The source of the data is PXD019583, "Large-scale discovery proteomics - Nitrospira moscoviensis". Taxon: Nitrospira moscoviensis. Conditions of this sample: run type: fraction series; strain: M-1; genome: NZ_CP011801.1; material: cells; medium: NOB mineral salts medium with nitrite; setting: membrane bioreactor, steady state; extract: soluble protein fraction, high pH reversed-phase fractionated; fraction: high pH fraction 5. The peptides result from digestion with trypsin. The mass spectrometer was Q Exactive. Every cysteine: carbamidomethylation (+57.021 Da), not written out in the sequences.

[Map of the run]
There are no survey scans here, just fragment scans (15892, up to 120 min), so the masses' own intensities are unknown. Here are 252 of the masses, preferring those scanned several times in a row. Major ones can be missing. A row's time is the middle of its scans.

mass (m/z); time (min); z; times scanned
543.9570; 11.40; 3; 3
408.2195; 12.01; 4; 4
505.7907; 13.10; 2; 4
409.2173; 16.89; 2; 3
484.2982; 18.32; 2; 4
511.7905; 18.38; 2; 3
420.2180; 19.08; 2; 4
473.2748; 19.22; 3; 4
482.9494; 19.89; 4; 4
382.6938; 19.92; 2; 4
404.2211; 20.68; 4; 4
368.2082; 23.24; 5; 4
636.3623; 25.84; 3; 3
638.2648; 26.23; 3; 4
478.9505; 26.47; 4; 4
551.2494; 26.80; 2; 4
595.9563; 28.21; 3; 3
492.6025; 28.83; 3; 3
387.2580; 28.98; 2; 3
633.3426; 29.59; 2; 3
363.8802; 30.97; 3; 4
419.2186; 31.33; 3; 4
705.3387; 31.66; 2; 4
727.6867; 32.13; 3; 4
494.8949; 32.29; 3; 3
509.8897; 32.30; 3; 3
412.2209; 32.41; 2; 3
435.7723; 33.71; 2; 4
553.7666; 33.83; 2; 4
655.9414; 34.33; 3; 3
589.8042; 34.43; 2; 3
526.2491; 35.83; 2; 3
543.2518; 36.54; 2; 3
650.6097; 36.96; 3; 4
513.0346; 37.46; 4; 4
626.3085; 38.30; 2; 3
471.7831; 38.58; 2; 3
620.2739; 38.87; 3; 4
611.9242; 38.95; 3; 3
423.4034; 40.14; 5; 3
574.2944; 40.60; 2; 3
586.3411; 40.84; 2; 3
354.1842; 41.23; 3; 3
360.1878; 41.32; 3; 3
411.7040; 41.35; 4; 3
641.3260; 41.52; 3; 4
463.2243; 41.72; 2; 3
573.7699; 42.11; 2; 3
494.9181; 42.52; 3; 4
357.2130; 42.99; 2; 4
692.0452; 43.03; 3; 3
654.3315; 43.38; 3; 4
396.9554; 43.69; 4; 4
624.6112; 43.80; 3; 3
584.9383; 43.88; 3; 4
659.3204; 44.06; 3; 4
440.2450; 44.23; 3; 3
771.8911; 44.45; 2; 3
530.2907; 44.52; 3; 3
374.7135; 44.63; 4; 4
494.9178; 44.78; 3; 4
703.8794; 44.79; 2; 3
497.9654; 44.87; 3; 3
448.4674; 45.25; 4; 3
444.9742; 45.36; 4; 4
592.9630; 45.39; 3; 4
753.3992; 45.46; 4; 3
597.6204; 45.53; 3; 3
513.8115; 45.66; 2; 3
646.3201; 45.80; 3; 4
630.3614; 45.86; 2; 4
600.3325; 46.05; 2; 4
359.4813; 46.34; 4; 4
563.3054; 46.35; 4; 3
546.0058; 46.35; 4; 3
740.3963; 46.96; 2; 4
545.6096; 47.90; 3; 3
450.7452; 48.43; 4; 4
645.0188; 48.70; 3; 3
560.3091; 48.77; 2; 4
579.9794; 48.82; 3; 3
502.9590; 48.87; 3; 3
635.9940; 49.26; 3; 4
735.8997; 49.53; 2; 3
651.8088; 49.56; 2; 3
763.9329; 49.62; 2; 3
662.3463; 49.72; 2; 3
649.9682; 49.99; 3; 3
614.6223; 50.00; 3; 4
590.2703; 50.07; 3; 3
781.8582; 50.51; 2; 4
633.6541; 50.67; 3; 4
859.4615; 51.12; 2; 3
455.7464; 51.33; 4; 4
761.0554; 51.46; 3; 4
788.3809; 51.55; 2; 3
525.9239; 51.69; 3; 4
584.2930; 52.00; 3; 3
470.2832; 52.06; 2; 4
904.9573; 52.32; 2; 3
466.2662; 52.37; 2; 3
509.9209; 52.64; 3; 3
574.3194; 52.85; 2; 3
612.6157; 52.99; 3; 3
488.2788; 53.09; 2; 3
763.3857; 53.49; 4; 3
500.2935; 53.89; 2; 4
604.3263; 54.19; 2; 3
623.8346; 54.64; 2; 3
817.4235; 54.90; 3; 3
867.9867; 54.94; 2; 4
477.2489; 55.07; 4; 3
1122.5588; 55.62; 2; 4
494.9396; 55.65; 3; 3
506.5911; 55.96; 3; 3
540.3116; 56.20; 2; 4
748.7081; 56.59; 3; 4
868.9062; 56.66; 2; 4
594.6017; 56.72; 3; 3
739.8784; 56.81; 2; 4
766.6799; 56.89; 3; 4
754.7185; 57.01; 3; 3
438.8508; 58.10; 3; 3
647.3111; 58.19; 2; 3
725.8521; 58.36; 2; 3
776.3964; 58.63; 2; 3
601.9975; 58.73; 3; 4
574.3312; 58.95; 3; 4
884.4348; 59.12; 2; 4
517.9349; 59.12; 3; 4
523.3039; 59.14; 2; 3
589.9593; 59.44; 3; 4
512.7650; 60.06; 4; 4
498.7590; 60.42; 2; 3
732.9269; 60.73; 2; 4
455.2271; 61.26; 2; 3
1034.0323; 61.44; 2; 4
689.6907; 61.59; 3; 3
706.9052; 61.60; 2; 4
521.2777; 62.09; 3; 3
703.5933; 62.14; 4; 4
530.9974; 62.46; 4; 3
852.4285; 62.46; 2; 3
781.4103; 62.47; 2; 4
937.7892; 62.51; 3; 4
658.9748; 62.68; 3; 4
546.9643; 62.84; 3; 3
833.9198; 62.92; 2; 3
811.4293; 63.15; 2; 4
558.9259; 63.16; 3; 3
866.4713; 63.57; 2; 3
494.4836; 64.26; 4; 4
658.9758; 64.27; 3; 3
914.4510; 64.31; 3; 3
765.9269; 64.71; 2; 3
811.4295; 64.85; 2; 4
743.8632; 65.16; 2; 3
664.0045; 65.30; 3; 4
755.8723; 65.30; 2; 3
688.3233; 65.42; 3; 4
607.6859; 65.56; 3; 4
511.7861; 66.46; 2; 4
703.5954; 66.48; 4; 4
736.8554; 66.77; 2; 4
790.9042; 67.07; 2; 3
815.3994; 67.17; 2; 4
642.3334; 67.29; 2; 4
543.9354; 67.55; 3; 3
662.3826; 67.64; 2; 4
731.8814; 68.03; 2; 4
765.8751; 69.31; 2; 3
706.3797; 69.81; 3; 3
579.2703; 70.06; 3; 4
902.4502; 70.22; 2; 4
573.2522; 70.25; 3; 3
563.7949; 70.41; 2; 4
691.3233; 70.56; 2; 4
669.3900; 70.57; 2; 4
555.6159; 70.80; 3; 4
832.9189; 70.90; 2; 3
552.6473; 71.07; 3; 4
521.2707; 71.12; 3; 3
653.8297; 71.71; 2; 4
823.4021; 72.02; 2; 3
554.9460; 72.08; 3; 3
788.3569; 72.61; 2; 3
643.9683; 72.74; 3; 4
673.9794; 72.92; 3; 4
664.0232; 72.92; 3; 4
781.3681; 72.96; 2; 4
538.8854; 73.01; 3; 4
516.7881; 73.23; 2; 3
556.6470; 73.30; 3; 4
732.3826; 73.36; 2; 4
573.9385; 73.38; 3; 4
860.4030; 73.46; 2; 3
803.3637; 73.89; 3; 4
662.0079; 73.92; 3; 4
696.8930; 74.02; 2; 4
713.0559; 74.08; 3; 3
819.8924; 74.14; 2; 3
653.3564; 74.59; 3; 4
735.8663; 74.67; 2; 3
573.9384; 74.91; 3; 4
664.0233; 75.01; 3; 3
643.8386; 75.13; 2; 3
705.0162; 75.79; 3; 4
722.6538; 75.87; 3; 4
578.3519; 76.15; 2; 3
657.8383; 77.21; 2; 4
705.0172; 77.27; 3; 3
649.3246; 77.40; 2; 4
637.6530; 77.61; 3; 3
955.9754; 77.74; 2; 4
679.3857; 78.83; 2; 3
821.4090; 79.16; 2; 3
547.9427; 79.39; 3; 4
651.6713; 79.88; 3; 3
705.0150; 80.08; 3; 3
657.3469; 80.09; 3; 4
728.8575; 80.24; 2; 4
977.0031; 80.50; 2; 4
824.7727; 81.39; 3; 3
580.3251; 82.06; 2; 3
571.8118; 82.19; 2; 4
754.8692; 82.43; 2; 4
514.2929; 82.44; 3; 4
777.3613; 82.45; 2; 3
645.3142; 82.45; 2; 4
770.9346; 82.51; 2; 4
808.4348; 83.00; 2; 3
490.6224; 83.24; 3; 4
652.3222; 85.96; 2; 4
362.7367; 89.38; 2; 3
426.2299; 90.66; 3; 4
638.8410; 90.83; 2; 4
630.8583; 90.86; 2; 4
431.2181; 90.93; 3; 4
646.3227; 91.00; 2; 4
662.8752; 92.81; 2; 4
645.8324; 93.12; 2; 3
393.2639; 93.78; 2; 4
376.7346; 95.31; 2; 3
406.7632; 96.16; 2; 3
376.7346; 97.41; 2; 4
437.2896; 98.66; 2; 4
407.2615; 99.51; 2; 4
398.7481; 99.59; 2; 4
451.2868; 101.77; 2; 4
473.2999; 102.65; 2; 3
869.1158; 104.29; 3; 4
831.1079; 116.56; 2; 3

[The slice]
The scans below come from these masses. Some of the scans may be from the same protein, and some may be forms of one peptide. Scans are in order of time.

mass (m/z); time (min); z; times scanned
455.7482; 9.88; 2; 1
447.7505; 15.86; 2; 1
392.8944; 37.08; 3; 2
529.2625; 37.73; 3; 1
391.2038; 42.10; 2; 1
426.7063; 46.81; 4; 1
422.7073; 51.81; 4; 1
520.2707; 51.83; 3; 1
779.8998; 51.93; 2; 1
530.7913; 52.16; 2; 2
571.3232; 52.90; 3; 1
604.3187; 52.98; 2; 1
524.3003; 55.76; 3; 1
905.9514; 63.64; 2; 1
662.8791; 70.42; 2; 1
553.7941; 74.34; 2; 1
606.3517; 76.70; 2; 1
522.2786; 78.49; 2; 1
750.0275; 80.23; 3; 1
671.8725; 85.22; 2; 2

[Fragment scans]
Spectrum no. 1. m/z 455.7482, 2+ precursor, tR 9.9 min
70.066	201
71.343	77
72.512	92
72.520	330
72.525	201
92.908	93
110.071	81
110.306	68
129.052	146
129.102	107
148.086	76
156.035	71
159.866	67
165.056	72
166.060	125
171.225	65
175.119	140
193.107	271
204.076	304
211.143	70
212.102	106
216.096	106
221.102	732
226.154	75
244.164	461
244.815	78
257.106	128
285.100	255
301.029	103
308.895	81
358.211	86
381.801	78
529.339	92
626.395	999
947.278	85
Peaks accounted for: y5 at 626.395 | b2-64 at 221.102 | b2 at 285.100 | immonium P at 70.066 | y1 at 175.119 | a2 at 257.106 | y4 at 529.339 | immonium H at 110.071
First choice: M(ox)HPLIQR
How sure: good

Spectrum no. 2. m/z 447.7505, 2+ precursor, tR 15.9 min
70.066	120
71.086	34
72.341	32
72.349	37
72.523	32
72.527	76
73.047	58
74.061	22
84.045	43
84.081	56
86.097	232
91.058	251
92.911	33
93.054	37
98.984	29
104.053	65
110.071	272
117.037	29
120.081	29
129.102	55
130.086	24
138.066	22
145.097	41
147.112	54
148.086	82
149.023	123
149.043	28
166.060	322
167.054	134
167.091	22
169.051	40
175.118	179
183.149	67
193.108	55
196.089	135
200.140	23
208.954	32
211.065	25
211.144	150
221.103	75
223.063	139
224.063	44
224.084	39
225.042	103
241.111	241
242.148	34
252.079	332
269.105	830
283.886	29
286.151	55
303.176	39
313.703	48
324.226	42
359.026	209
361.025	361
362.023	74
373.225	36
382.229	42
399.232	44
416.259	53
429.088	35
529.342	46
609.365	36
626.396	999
Relative to scan 1, this peptide measures about 16.00 Da lighter. Shared peaks include that scan's y1, y4 and y5. Moved by the same mass: scan 1's b2 to 269.105.
Peaks accounted for: y5 at 626.396 | b2 at 269.105 | immonium H at 110.071 | a2 at 241.111 | immonium L/I at 86.097 | y1 at 175.118 | int. PL at 211.144 | immonium P at 70.066 | int. PL-28 at 183.149 | immonium M at 104.053 | y2-17 at 286.151 | y3 at 416.259 | y5^2 at 313.703 | y4 at 529.342 | y3-17 at 399.232 | immonium Q-17 at 84.045 | int. PLI at 324.226 | y6^2 at 382.229 | y2 at 303.176 | y5-17 at 609.365 | int. IQ at 242.148
First choice: MHPLIQR
How sure: firm

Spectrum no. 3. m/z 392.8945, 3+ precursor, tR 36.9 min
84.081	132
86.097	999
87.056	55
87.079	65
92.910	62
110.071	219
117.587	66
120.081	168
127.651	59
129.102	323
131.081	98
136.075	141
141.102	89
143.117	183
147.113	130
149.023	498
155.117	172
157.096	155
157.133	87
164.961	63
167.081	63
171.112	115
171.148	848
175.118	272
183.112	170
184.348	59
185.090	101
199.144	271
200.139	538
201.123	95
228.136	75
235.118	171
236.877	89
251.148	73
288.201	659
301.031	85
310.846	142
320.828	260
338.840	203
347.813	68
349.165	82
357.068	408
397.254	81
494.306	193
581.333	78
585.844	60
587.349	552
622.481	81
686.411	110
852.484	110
Peaks accounted for: immonium L/I at 86.097 | a2 at 200.139 | y1-18 at 129.102 | immonium H at 110.071 | y4 at 494.306 | immonium K-17 at 84.081 | y1 at 147.113 | y8 at 852.484 | y3 at 397.254 | y5 at 581.333 | b2 at 228.136 | a1 at 87.056
First choice: NLPSALSPHIK
How sure: firm

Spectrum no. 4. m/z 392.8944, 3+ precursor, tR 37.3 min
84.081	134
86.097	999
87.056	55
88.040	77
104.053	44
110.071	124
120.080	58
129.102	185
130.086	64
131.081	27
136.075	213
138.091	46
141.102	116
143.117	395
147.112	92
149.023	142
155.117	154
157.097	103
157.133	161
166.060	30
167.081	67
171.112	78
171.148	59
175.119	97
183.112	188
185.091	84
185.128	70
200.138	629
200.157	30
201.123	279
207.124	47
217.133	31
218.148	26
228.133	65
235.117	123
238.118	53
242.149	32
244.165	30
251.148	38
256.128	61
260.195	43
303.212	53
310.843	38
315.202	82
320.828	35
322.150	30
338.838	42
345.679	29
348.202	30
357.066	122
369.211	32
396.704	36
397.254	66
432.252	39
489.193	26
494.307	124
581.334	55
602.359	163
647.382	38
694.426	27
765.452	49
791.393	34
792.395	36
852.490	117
The same precursor as scan 3 and at about the same time. Recurring here: that scan's b2, y1, y3, y4, y5 and y8.
Peaks accounted for: immonium L/I at 86.097 | a2 at 200.138 | y1-18 at 129.102 | immonium K-17 at 84.081 | y4 at 494.307 | immonium H at 110.071 | y8 at 852.490 | y1 at 147.112 | y3 at 397.254 | b2 at 228.133 | y1-17 at 130.086 | int. PSA at 256.128 | a1 at 87.056 | y5 at 581.334 | int. PSA-18 at 238.118 | y7 at 765.452 | y2 at 260.195 | int. LPSA at 369.211 | int. PHI at 348.202 | int. SPH at 322.150 | y6 at 694.426
First choice: NLPSALSPHIK
How sure: firm

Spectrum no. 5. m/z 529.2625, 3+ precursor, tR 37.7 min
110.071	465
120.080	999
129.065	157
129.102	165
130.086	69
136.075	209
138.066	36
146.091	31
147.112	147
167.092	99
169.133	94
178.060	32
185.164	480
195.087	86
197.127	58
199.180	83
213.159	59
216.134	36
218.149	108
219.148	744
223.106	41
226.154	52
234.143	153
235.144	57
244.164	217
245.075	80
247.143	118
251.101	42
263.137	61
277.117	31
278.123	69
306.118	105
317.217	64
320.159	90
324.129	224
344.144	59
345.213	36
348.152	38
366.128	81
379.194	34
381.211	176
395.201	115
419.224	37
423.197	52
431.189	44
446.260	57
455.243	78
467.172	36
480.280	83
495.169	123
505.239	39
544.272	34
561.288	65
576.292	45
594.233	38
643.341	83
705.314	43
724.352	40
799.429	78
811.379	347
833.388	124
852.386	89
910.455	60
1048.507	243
Peaks accounted for: immonium H at 110.071 | y3 at 423.197 | b2 at 216.134 | y9^2 at 544.272
First choice: KSWPDLLHDAM(ox)TR
How sure: good
Probably co-isolated: GAQGVYVFSK [z=2] - b2 at 129.065 | y1 at 147.112 | y2 at 234.143 | y3 at 381.211 | y4 at 480.280 | y5 at 643.341 | y7 at 799.429

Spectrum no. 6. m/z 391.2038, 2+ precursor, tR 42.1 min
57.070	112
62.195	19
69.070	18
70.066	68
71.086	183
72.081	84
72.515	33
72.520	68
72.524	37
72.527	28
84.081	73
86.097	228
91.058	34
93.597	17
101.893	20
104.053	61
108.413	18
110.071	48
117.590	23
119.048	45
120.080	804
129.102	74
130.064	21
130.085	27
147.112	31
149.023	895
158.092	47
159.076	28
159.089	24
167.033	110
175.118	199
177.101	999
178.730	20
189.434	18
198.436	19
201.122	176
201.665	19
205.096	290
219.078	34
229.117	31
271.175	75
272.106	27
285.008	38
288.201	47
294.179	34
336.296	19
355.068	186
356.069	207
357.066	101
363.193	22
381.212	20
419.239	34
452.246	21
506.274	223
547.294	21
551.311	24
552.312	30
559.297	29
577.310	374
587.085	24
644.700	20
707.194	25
Peaks accounted for: a2 at 177.101 | immonium F at 120.080 | y5 at 577.310 | b2 at 205.096 | immonium L/I at 86.097 | y4 at 506.274 | y1 at 175.118 | y2-17 at 271.175 | immonium M at 104.053 | y1-17 at 158.092 | y2 at 288.201 | int. SM at 219.078 | y3 at 419.239 | y5-18 at 559.297 | int. AS at 159.076
First choice: GFASMLR
How sure: firm

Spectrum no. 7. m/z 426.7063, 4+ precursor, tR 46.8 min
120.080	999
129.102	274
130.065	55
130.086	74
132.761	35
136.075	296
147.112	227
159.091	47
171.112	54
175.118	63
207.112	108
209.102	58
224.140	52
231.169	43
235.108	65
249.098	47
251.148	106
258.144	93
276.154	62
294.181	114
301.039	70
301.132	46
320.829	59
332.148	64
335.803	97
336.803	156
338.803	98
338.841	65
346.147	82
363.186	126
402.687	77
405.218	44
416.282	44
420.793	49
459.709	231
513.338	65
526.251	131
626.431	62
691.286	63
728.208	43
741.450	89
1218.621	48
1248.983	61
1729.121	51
Peaks accounted for: immonium F at 120.080 | immonium Y at 136.075 | y1-18 at 129.102 | b7^2 at 459.709 | y1 at 147.112 | y4 at 526.251 | y3 at 363.186 | int. HI at 251.148 | y2-18 at 258.144 | b5^2 at 346.147 | b6^2 at 402.687 | y1-17 at 130.086 | b5 at 691.286 | y2 at 276.154
First choice: M(ox)KDYHINIFYSEK
How sure: firm

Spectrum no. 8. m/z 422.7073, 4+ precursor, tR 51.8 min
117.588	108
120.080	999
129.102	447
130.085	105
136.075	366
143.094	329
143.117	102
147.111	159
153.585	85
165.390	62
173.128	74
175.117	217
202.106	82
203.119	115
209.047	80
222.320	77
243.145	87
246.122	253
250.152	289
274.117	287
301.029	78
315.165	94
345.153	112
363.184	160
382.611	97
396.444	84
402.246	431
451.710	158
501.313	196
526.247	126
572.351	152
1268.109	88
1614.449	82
Compared with scan 7, this peptide measures about 16.00 Da lighter. Shared peaks include scan 7's y1, y3 and y4. Moved by the same mass, divided by the ion's charge: scan 7's b7^2 to 451.710.
Peaks accounted for: immonium F at 120.080 | y1-18 at 129.102 | immonium Y at 136.075 | y3 at 363.184 | y1 at 147.111 | b7^2 at 451.710 | y4 at 526.247 | y1-17 at 130.085
First choice: MKDYHINIFYSEK
How sure: good

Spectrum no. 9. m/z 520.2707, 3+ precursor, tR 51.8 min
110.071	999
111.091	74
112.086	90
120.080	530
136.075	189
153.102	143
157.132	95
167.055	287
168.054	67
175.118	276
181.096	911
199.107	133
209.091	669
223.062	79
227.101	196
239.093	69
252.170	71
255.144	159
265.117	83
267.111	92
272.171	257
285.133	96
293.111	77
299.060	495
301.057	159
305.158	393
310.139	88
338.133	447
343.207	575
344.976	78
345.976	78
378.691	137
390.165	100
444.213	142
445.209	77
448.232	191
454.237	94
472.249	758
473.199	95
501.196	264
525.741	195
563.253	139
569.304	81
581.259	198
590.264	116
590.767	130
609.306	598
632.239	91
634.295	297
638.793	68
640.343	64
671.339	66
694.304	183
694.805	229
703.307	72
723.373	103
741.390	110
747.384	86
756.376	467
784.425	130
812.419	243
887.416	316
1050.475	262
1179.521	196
Peaks accounted for: y5 at 634.295 | y1 at 175.118 | b8 at 812.419 | y3 at 448.232 | y4 at 563.253 | a8 at 784.425 | b7 at 741.390 | b7-18 at 723.373 | immonium R-17 at 112.086 | y6 at 747.384 | b5 at 569.304 | y12-17^2 at 671.339 | b6 at 640.343
First choice: SIRPDATAIADLCR
How sure: good

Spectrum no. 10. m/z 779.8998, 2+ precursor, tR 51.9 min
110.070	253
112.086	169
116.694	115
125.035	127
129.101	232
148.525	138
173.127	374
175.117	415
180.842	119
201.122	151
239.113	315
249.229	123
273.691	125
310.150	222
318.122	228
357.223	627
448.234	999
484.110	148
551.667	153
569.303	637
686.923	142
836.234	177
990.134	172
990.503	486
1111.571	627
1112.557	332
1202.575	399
The same neutral mass as scan 9, at another charge and at about the same time. Shared peaks include scan 9's b5, y1 and y3.
Peaks accounted for: y3 at 448.234 | b5 at 569.303 | b3 at 357.223 | b11 at 1111.571 | y9 at 990.503 | y1 at 175.117 | y11 at 1202.575 | a2 at 173.127 | y2-17 at 318.122 | immonium R-17 at 112.086 | b2 at 201.122
First choice: SIRPDATAIADLCR
How sure: good

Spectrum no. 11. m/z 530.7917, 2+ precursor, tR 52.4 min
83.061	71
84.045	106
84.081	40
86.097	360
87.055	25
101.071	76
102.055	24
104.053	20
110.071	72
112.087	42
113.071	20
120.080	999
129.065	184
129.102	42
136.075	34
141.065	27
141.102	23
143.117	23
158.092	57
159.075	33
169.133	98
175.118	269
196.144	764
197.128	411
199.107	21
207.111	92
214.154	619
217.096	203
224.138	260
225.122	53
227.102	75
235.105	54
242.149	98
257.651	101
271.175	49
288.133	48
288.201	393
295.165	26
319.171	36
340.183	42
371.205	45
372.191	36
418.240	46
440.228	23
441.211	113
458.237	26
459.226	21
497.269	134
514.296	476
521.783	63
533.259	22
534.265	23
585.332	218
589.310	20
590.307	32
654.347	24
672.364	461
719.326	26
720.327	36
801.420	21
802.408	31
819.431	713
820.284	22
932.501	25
Peaks accounted for: immonium F at 120.080 | y7 at 819.431 | a2 at 214.154 | y4 at 514.296 | y6 at 672.364 | y2 at 288.201 | immonium L/I at 86.097 | y1 at 175.118 | b2-18 at 224.138 | y5 at 585.332 | int. FS-18 at 217.096 | y4-17 at 497.269 | immonium E-18 at 84.045 | y4^2 at 257.651 | b2 at 242.149 | int. FS-28 at 207.111 | a1 at 101.071 | int. PE at 227.102 | precursor-18^2 at 521.783 | y1-17 at 158.092 | int. FS at 235.105 | b2-17 at 225.122 | y2-17 at 271.175 | b3-18 at 371.205 | immonium R-17 at 112.087 | int. PEL at 340.183 | b3-17 at 372.191 | int. SA at 159.075 | y7-17 at 802.408 | int. SA-18 at 141.065 | b4-18 at 458.237 | immonium E at 102.055 | y6-18 at 654.347 | b4-17 at 459.226 | int. PE-28 at 199.107 | y7-18 at 801.420
First choice: QIFSAPELR
How sure: firm

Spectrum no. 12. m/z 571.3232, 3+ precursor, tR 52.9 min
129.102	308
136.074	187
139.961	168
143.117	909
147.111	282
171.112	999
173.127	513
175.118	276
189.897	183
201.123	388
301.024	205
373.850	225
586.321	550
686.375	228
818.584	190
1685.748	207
Peaks accounted for: b2 at 171.112 | a2 at 143.117 | y10^2 at 586.321 | int. VT-28 at 173.127 | int. VT at 201.123 | y1-18 at 129.102 | y1 at 147.111 | y6 at 686.375 | immonium Y at 136.074
First choice: GLVAVTPPYKPALEEK
How sure: good

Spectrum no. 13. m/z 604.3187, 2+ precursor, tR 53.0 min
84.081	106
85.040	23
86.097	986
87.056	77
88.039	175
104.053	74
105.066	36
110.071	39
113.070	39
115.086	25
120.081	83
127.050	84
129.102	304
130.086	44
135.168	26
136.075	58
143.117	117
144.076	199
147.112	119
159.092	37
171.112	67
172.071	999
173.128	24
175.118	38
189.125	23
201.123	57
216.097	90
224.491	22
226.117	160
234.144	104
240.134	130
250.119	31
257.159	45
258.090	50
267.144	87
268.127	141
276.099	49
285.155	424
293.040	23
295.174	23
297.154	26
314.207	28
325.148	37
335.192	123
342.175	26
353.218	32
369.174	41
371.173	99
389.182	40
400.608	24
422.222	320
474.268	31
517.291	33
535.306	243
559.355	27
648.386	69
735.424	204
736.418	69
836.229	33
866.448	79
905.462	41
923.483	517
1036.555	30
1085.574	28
Peaks accounted for: b2 at 172.071 | immonium L/I at 86.097 | y9 at 923.483 | b3 at 285.155 | y4 at 422.222 | y1-18 at 129.102 | y5 at 535.306 | y7 at 735.424 | a2 at 144.076 | b3-17 at 268.127 | y3 at 335.192 | y1 at 147.112 | int. GI-28 at 143.117 | immonium K-17 at 84.081 | y2 at 234.144 | b3-18 at 267.144 | a1 at 87.056 | immonium M at 104.053 | y6 at 648.386 | int. GI at 171.112 | int. SI at 201.123 | int. GMS-18 at 258.090 | int. GMS at 276.099 | a3 at 257.159 | y1-17 at 130.086 | y9-18 at 905.462 | int. IGMS at 389.182 | b4-17 at 325.148 | y5-18 at 517.291 | y10 at 1036.555 | int. SIL at 314.207 | b4 at 342.175 | int. SI-28 at 173.128
First choice: NGIGMSILSTSK
How sure: firm

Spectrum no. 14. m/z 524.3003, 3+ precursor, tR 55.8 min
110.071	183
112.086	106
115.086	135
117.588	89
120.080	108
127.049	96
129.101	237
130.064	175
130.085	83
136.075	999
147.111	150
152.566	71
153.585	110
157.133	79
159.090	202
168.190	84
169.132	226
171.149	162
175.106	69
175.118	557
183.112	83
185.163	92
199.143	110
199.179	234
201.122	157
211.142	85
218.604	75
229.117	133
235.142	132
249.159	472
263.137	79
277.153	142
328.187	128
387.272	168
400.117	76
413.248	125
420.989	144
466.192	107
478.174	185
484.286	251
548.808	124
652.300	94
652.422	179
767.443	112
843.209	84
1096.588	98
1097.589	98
Peaks accounted for: immonium Y at 136.075 | y1 at 175.118 | a2 at 249.159 | y8^2 at 484.286 | immonium H at 110.071 | y5 at 652.422 | b2 at 277.153 | int. VVE at 328.187 | y9^2 at 548.808 | y6 at 767.443 | immonium R-17 at 112.086
First choice: YLVVEVTDHLVKR
How sure: firm

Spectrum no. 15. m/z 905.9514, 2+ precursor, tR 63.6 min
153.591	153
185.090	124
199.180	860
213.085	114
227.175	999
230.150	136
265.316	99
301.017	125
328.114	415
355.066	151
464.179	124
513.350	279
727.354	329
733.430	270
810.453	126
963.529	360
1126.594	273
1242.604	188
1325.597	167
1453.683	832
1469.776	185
Peaks accounted for: b2 at 227.175 | a2 at 199.180 | y12 at 1453.683 | int. PDD at 328.114 | y8 at 963.529 | y12^2 at 727.354 | y4 at 513.350 | y9 at 1126.594 | y6 at 733.430 | int. PD-28 at 185.090 | int. PD at 213.085
First choice: ILMPDDYTEGYPLRK
How sure: good

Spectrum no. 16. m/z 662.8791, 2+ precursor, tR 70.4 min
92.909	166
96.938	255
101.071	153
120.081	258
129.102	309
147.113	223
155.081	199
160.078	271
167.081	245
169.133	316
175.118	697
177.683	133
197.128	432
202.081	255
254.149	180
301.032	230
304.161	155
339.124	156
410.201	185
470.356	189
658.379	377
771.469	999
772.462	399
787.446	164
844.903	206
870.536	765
Peaks accounted for: y6 at 771.469 | y7 at 870.536 | y1 at 175.118 | int. PV at 197.128 | y5 at 658.379 | int. PV-28 at 169.133 | b2 at 202.081 | int. GP at 155.081 | int. GPV at 254.149 | b4-17 at 339.124 | immonium Q at 101.071
First choice: SNGPVVLQELIR
How sure: good

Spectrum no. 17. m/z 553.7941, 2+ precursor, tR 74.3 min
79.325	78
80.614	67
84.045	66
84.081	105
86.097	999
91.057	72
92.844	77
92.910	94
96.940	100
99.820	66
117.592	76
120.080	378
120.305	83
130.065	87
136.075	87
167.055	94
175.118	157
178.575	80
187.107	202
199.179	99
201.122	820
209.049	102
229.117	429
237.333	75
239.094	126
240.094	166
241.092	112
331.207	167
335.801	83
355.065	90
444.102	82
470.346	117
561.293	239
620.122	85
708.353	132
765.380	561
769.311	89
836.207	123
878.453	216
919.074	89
Peaks accounted for: immonium L/I at 86.097 | a2 at 201.122 | y7 at 765.380 | b2 at 229.117 | immonium F at 120.080 | y5 at 561.293 | y3 at 331.207 | y1 at 175.118 | y6 at 708.353 | immonium E-18 at 84.045
First choice: DLLGFTEVGR
How sure: firm

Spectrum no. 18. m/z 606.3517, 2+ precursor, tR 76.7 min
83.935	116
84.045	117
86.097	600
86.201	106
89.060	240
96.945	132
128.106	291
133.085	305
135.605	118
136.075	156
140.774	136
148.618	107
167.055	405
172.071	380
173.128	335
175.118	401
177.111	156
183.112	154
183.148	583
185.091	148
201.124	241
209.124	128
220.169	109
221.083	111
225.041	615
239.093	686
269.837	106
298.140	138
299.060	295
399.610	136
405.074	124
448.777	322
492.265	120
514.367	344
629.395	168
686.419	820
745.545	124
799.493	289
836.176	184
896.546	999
Peaks accounted for: y8 at 896.546 | y6 at 686.419 | immonium L/I at 86.097 | y1 at 175.118 | y4 at 514.367 | a2 at 173.128 | y8^2 at 448.777 | y7 at 799.493 | b2 at 201.124 | y5 at 629.395 | b2-18 at 183.112 | b3-18 at 298.140
First choice: VTDPIGDLLIR
How sure: firm

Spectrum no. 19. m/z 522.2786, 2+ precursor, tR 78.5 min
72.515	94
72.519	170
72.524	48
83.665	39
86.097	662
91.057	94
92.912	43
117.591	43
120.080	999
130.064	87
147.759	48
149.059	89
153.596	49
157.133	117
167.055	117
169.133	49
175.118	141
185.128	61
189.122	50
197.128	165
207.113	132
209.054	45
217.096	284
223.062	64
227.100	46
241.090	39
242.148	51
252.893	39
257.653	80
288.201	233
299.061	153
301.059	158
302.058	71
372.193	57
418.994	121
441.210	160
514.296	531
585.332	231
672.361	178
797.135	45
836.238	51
Compared with scan 11, the neutral mass is about 17.03 Da lighter. Recurring here: that scan's y1, y2, y4, y4^2, y5 and y6.
Peaks accounted for: immonium F at 120.080 | immonium L/I at 86.097 | y4 at 514.296 | y2 at 288.201 | y5 at 585.332 | y6 at 672.361 | a2 at 197.128 | b4-18 at 441.210 | y1 at 175.118 | b2-18 at 207.113 | y4^2 at 257.653 | b3 at 372.193 | int. PE at 227.100
First choice: (pyro)-QIFSAPELR
How sure: firm

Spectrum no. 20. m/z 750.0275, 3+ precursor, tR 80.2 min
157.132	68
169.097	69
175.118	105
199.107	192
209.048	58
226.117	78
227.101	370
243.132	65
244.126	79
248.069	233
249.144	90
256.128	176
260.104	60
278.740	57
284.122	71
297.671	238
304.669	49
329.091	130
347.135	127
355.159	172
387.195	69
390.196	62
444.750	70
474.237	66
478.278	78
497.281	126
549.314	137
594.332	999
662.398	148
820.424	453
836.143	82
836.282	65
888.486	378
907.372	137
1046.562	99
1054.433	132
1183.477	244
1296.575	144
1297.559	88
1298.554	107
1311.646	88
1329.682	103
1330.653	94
Peaks accounted for: y8 at 888.486 | b2 at 248.069 | int. GTP at 256.128 | int. PEQ at 355.159 | y6 at 662.398 | y5 at 549.314 | b3 at 347.135 | y1 at 175.118 | y13 at 1329.682 | y10 at 1046.562 | y13-18 at 1311.646 | y4 at 478.278 | int. PAD at 284.122 | y8^2 at 444.750
First choice: SCVAPEQFPADGTPEIAFVGR
How sure: good

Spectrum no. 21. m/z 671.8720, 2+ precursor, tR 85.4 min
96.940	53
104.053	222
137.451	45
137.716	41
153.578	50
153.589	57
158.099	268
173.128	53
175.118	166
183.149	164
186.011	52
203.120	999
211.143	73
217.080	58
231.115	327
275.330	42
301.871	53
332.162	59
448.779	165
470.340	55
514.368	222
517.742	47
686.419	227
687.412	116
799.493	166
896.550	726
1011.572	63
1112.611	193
Compared with scan 18, this peptide measures about 131.04 Da heavier. Shared peaks include scan 18's y1, y4, y6, y7, y8 and y8^2. Moved by the same mass: scan 18's b2 to 332.162 (b3 here).
Peaks accounted for: a2 at 203.120 | y8 at 896.550 | b2 at 231.115 | y6 at 686.419 | immonium M at 104.053 | y4 at 514.368 | y10 at 1112.611 | y1 at 175.118 | y7 at 799.493 | y8^2 at 448.779 | int. PI-28 at 183.149 | int. PI at 211.143 | y9 at 1011.572 | b3 at 332.162 | int. TD at 217.080
First choice: MVTDPIGDLLIR
How sure: firm

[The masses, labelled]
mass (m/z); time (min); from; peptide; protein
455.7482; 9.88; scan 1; M(ox)HPLIQR; nuoC
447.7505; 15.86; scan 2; MHPLIQR; nuoC
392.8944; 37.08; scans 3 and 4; NLPSALSPHIK; ilvE
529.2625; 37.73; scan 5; KSWPDLLHDAM(ox)TR; ilvE
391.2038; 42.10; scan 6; GFASMLR; Glutathionylspermidine synthase pre-ATP-grasp-like domain-containing protein (A0A0K2GHR0)
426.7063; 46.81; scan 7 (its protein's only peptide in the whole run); M(ox)KDYHINIFYSEK; HicB-like antitoxin of toxin-antitoxin system domain-containing protein (A0A0K2GH75) (rests on one peptide)
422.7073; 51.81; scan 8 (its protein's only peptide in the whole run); MKDYHINIFYSEK; HicB-like antitoxin of toxin-antitoxin system domain-containing protein (A0A0K2GH75) (rests on one peptide)
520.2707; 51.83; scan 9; SIRPDATAIADLCR; yddE
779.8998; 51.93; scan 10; SIRPDATAIADLCR; yddE
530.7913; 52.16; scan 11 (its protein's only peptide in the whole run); QIFSAPELR; 2-oxoadipate dioxygenase/decarboxylase (A0A0K2GIL1) (rests on one peptide)
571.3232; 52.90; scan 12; GLVAVTPPYKPALEEK; Glutathionylspermidine synthase pre-ATP-grasp-like domain-containing protein (A0A0K2GHR0)
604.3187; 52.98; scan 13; NGIGMSILSTSK; rpsH
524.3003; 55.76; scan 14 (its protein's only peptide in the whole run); YLVVEVTDHLVKR; Toxin-antitoxin system, toxin component, PIN family (A0A0K2GBK9) (rests on one peptide)
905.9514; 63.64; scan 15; ILMPDDYTEGYPLRK; nuoC
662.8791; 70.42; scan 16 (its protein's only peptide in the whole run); SNGPVVLQELIR; ruvA (rests on one peptide)
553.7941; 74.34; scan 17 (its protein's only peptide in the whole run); DLLGFTEVGR; Putative Glyoxalase (A0A0K2G6A3) (rests on one peptide)
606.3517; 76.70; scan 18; VTDPIGDLLIR; rpsH
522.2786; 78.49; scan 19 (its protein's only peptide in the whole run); (pyro)-QIFSAPELR; 2-oxoadipate dioxygenase/decarboxylase (A0A0K2GIL1) (rests on one peptide)
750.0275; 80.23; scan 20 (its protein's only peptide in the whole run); SCVAPEQFPADGTPEIAFVGR; engB (rests on one peptide)
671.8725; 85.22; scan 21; MVTDPIGDLLIR; rpsH

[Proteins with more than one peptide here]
- Scans 1, 2 and 15: 2 peptides of NADH-quinone oxidoreductase subunit C (nuoC, A0A0K2G6P8). These scans cover residues 1-7 and 130-144 of its 165 residues.
- Scans 3, 4 and 5: 2 peptides of branched-chain-amino-acid transaminase (ilvE, A0A0K2GI80). These scans cover residues 67-79 and 143-153 of its 290 residues.
- Scans 6 and 12: 2 peptides of Glutathionylspermidine synthase pre-ATP-grasp-like domain-containing protein (NITMOv2_4077, A0A0K2GHR0). These scans cover residues 183-189 and 282-297 of its 491 residues.
- Scans 13, 18 and 21: 3 peptides of Small ribosomal subunit protein uS8 (rpsH, A0A0K2G9M0). These scans cover residues 1-12 and 98-109 of its 131 residues.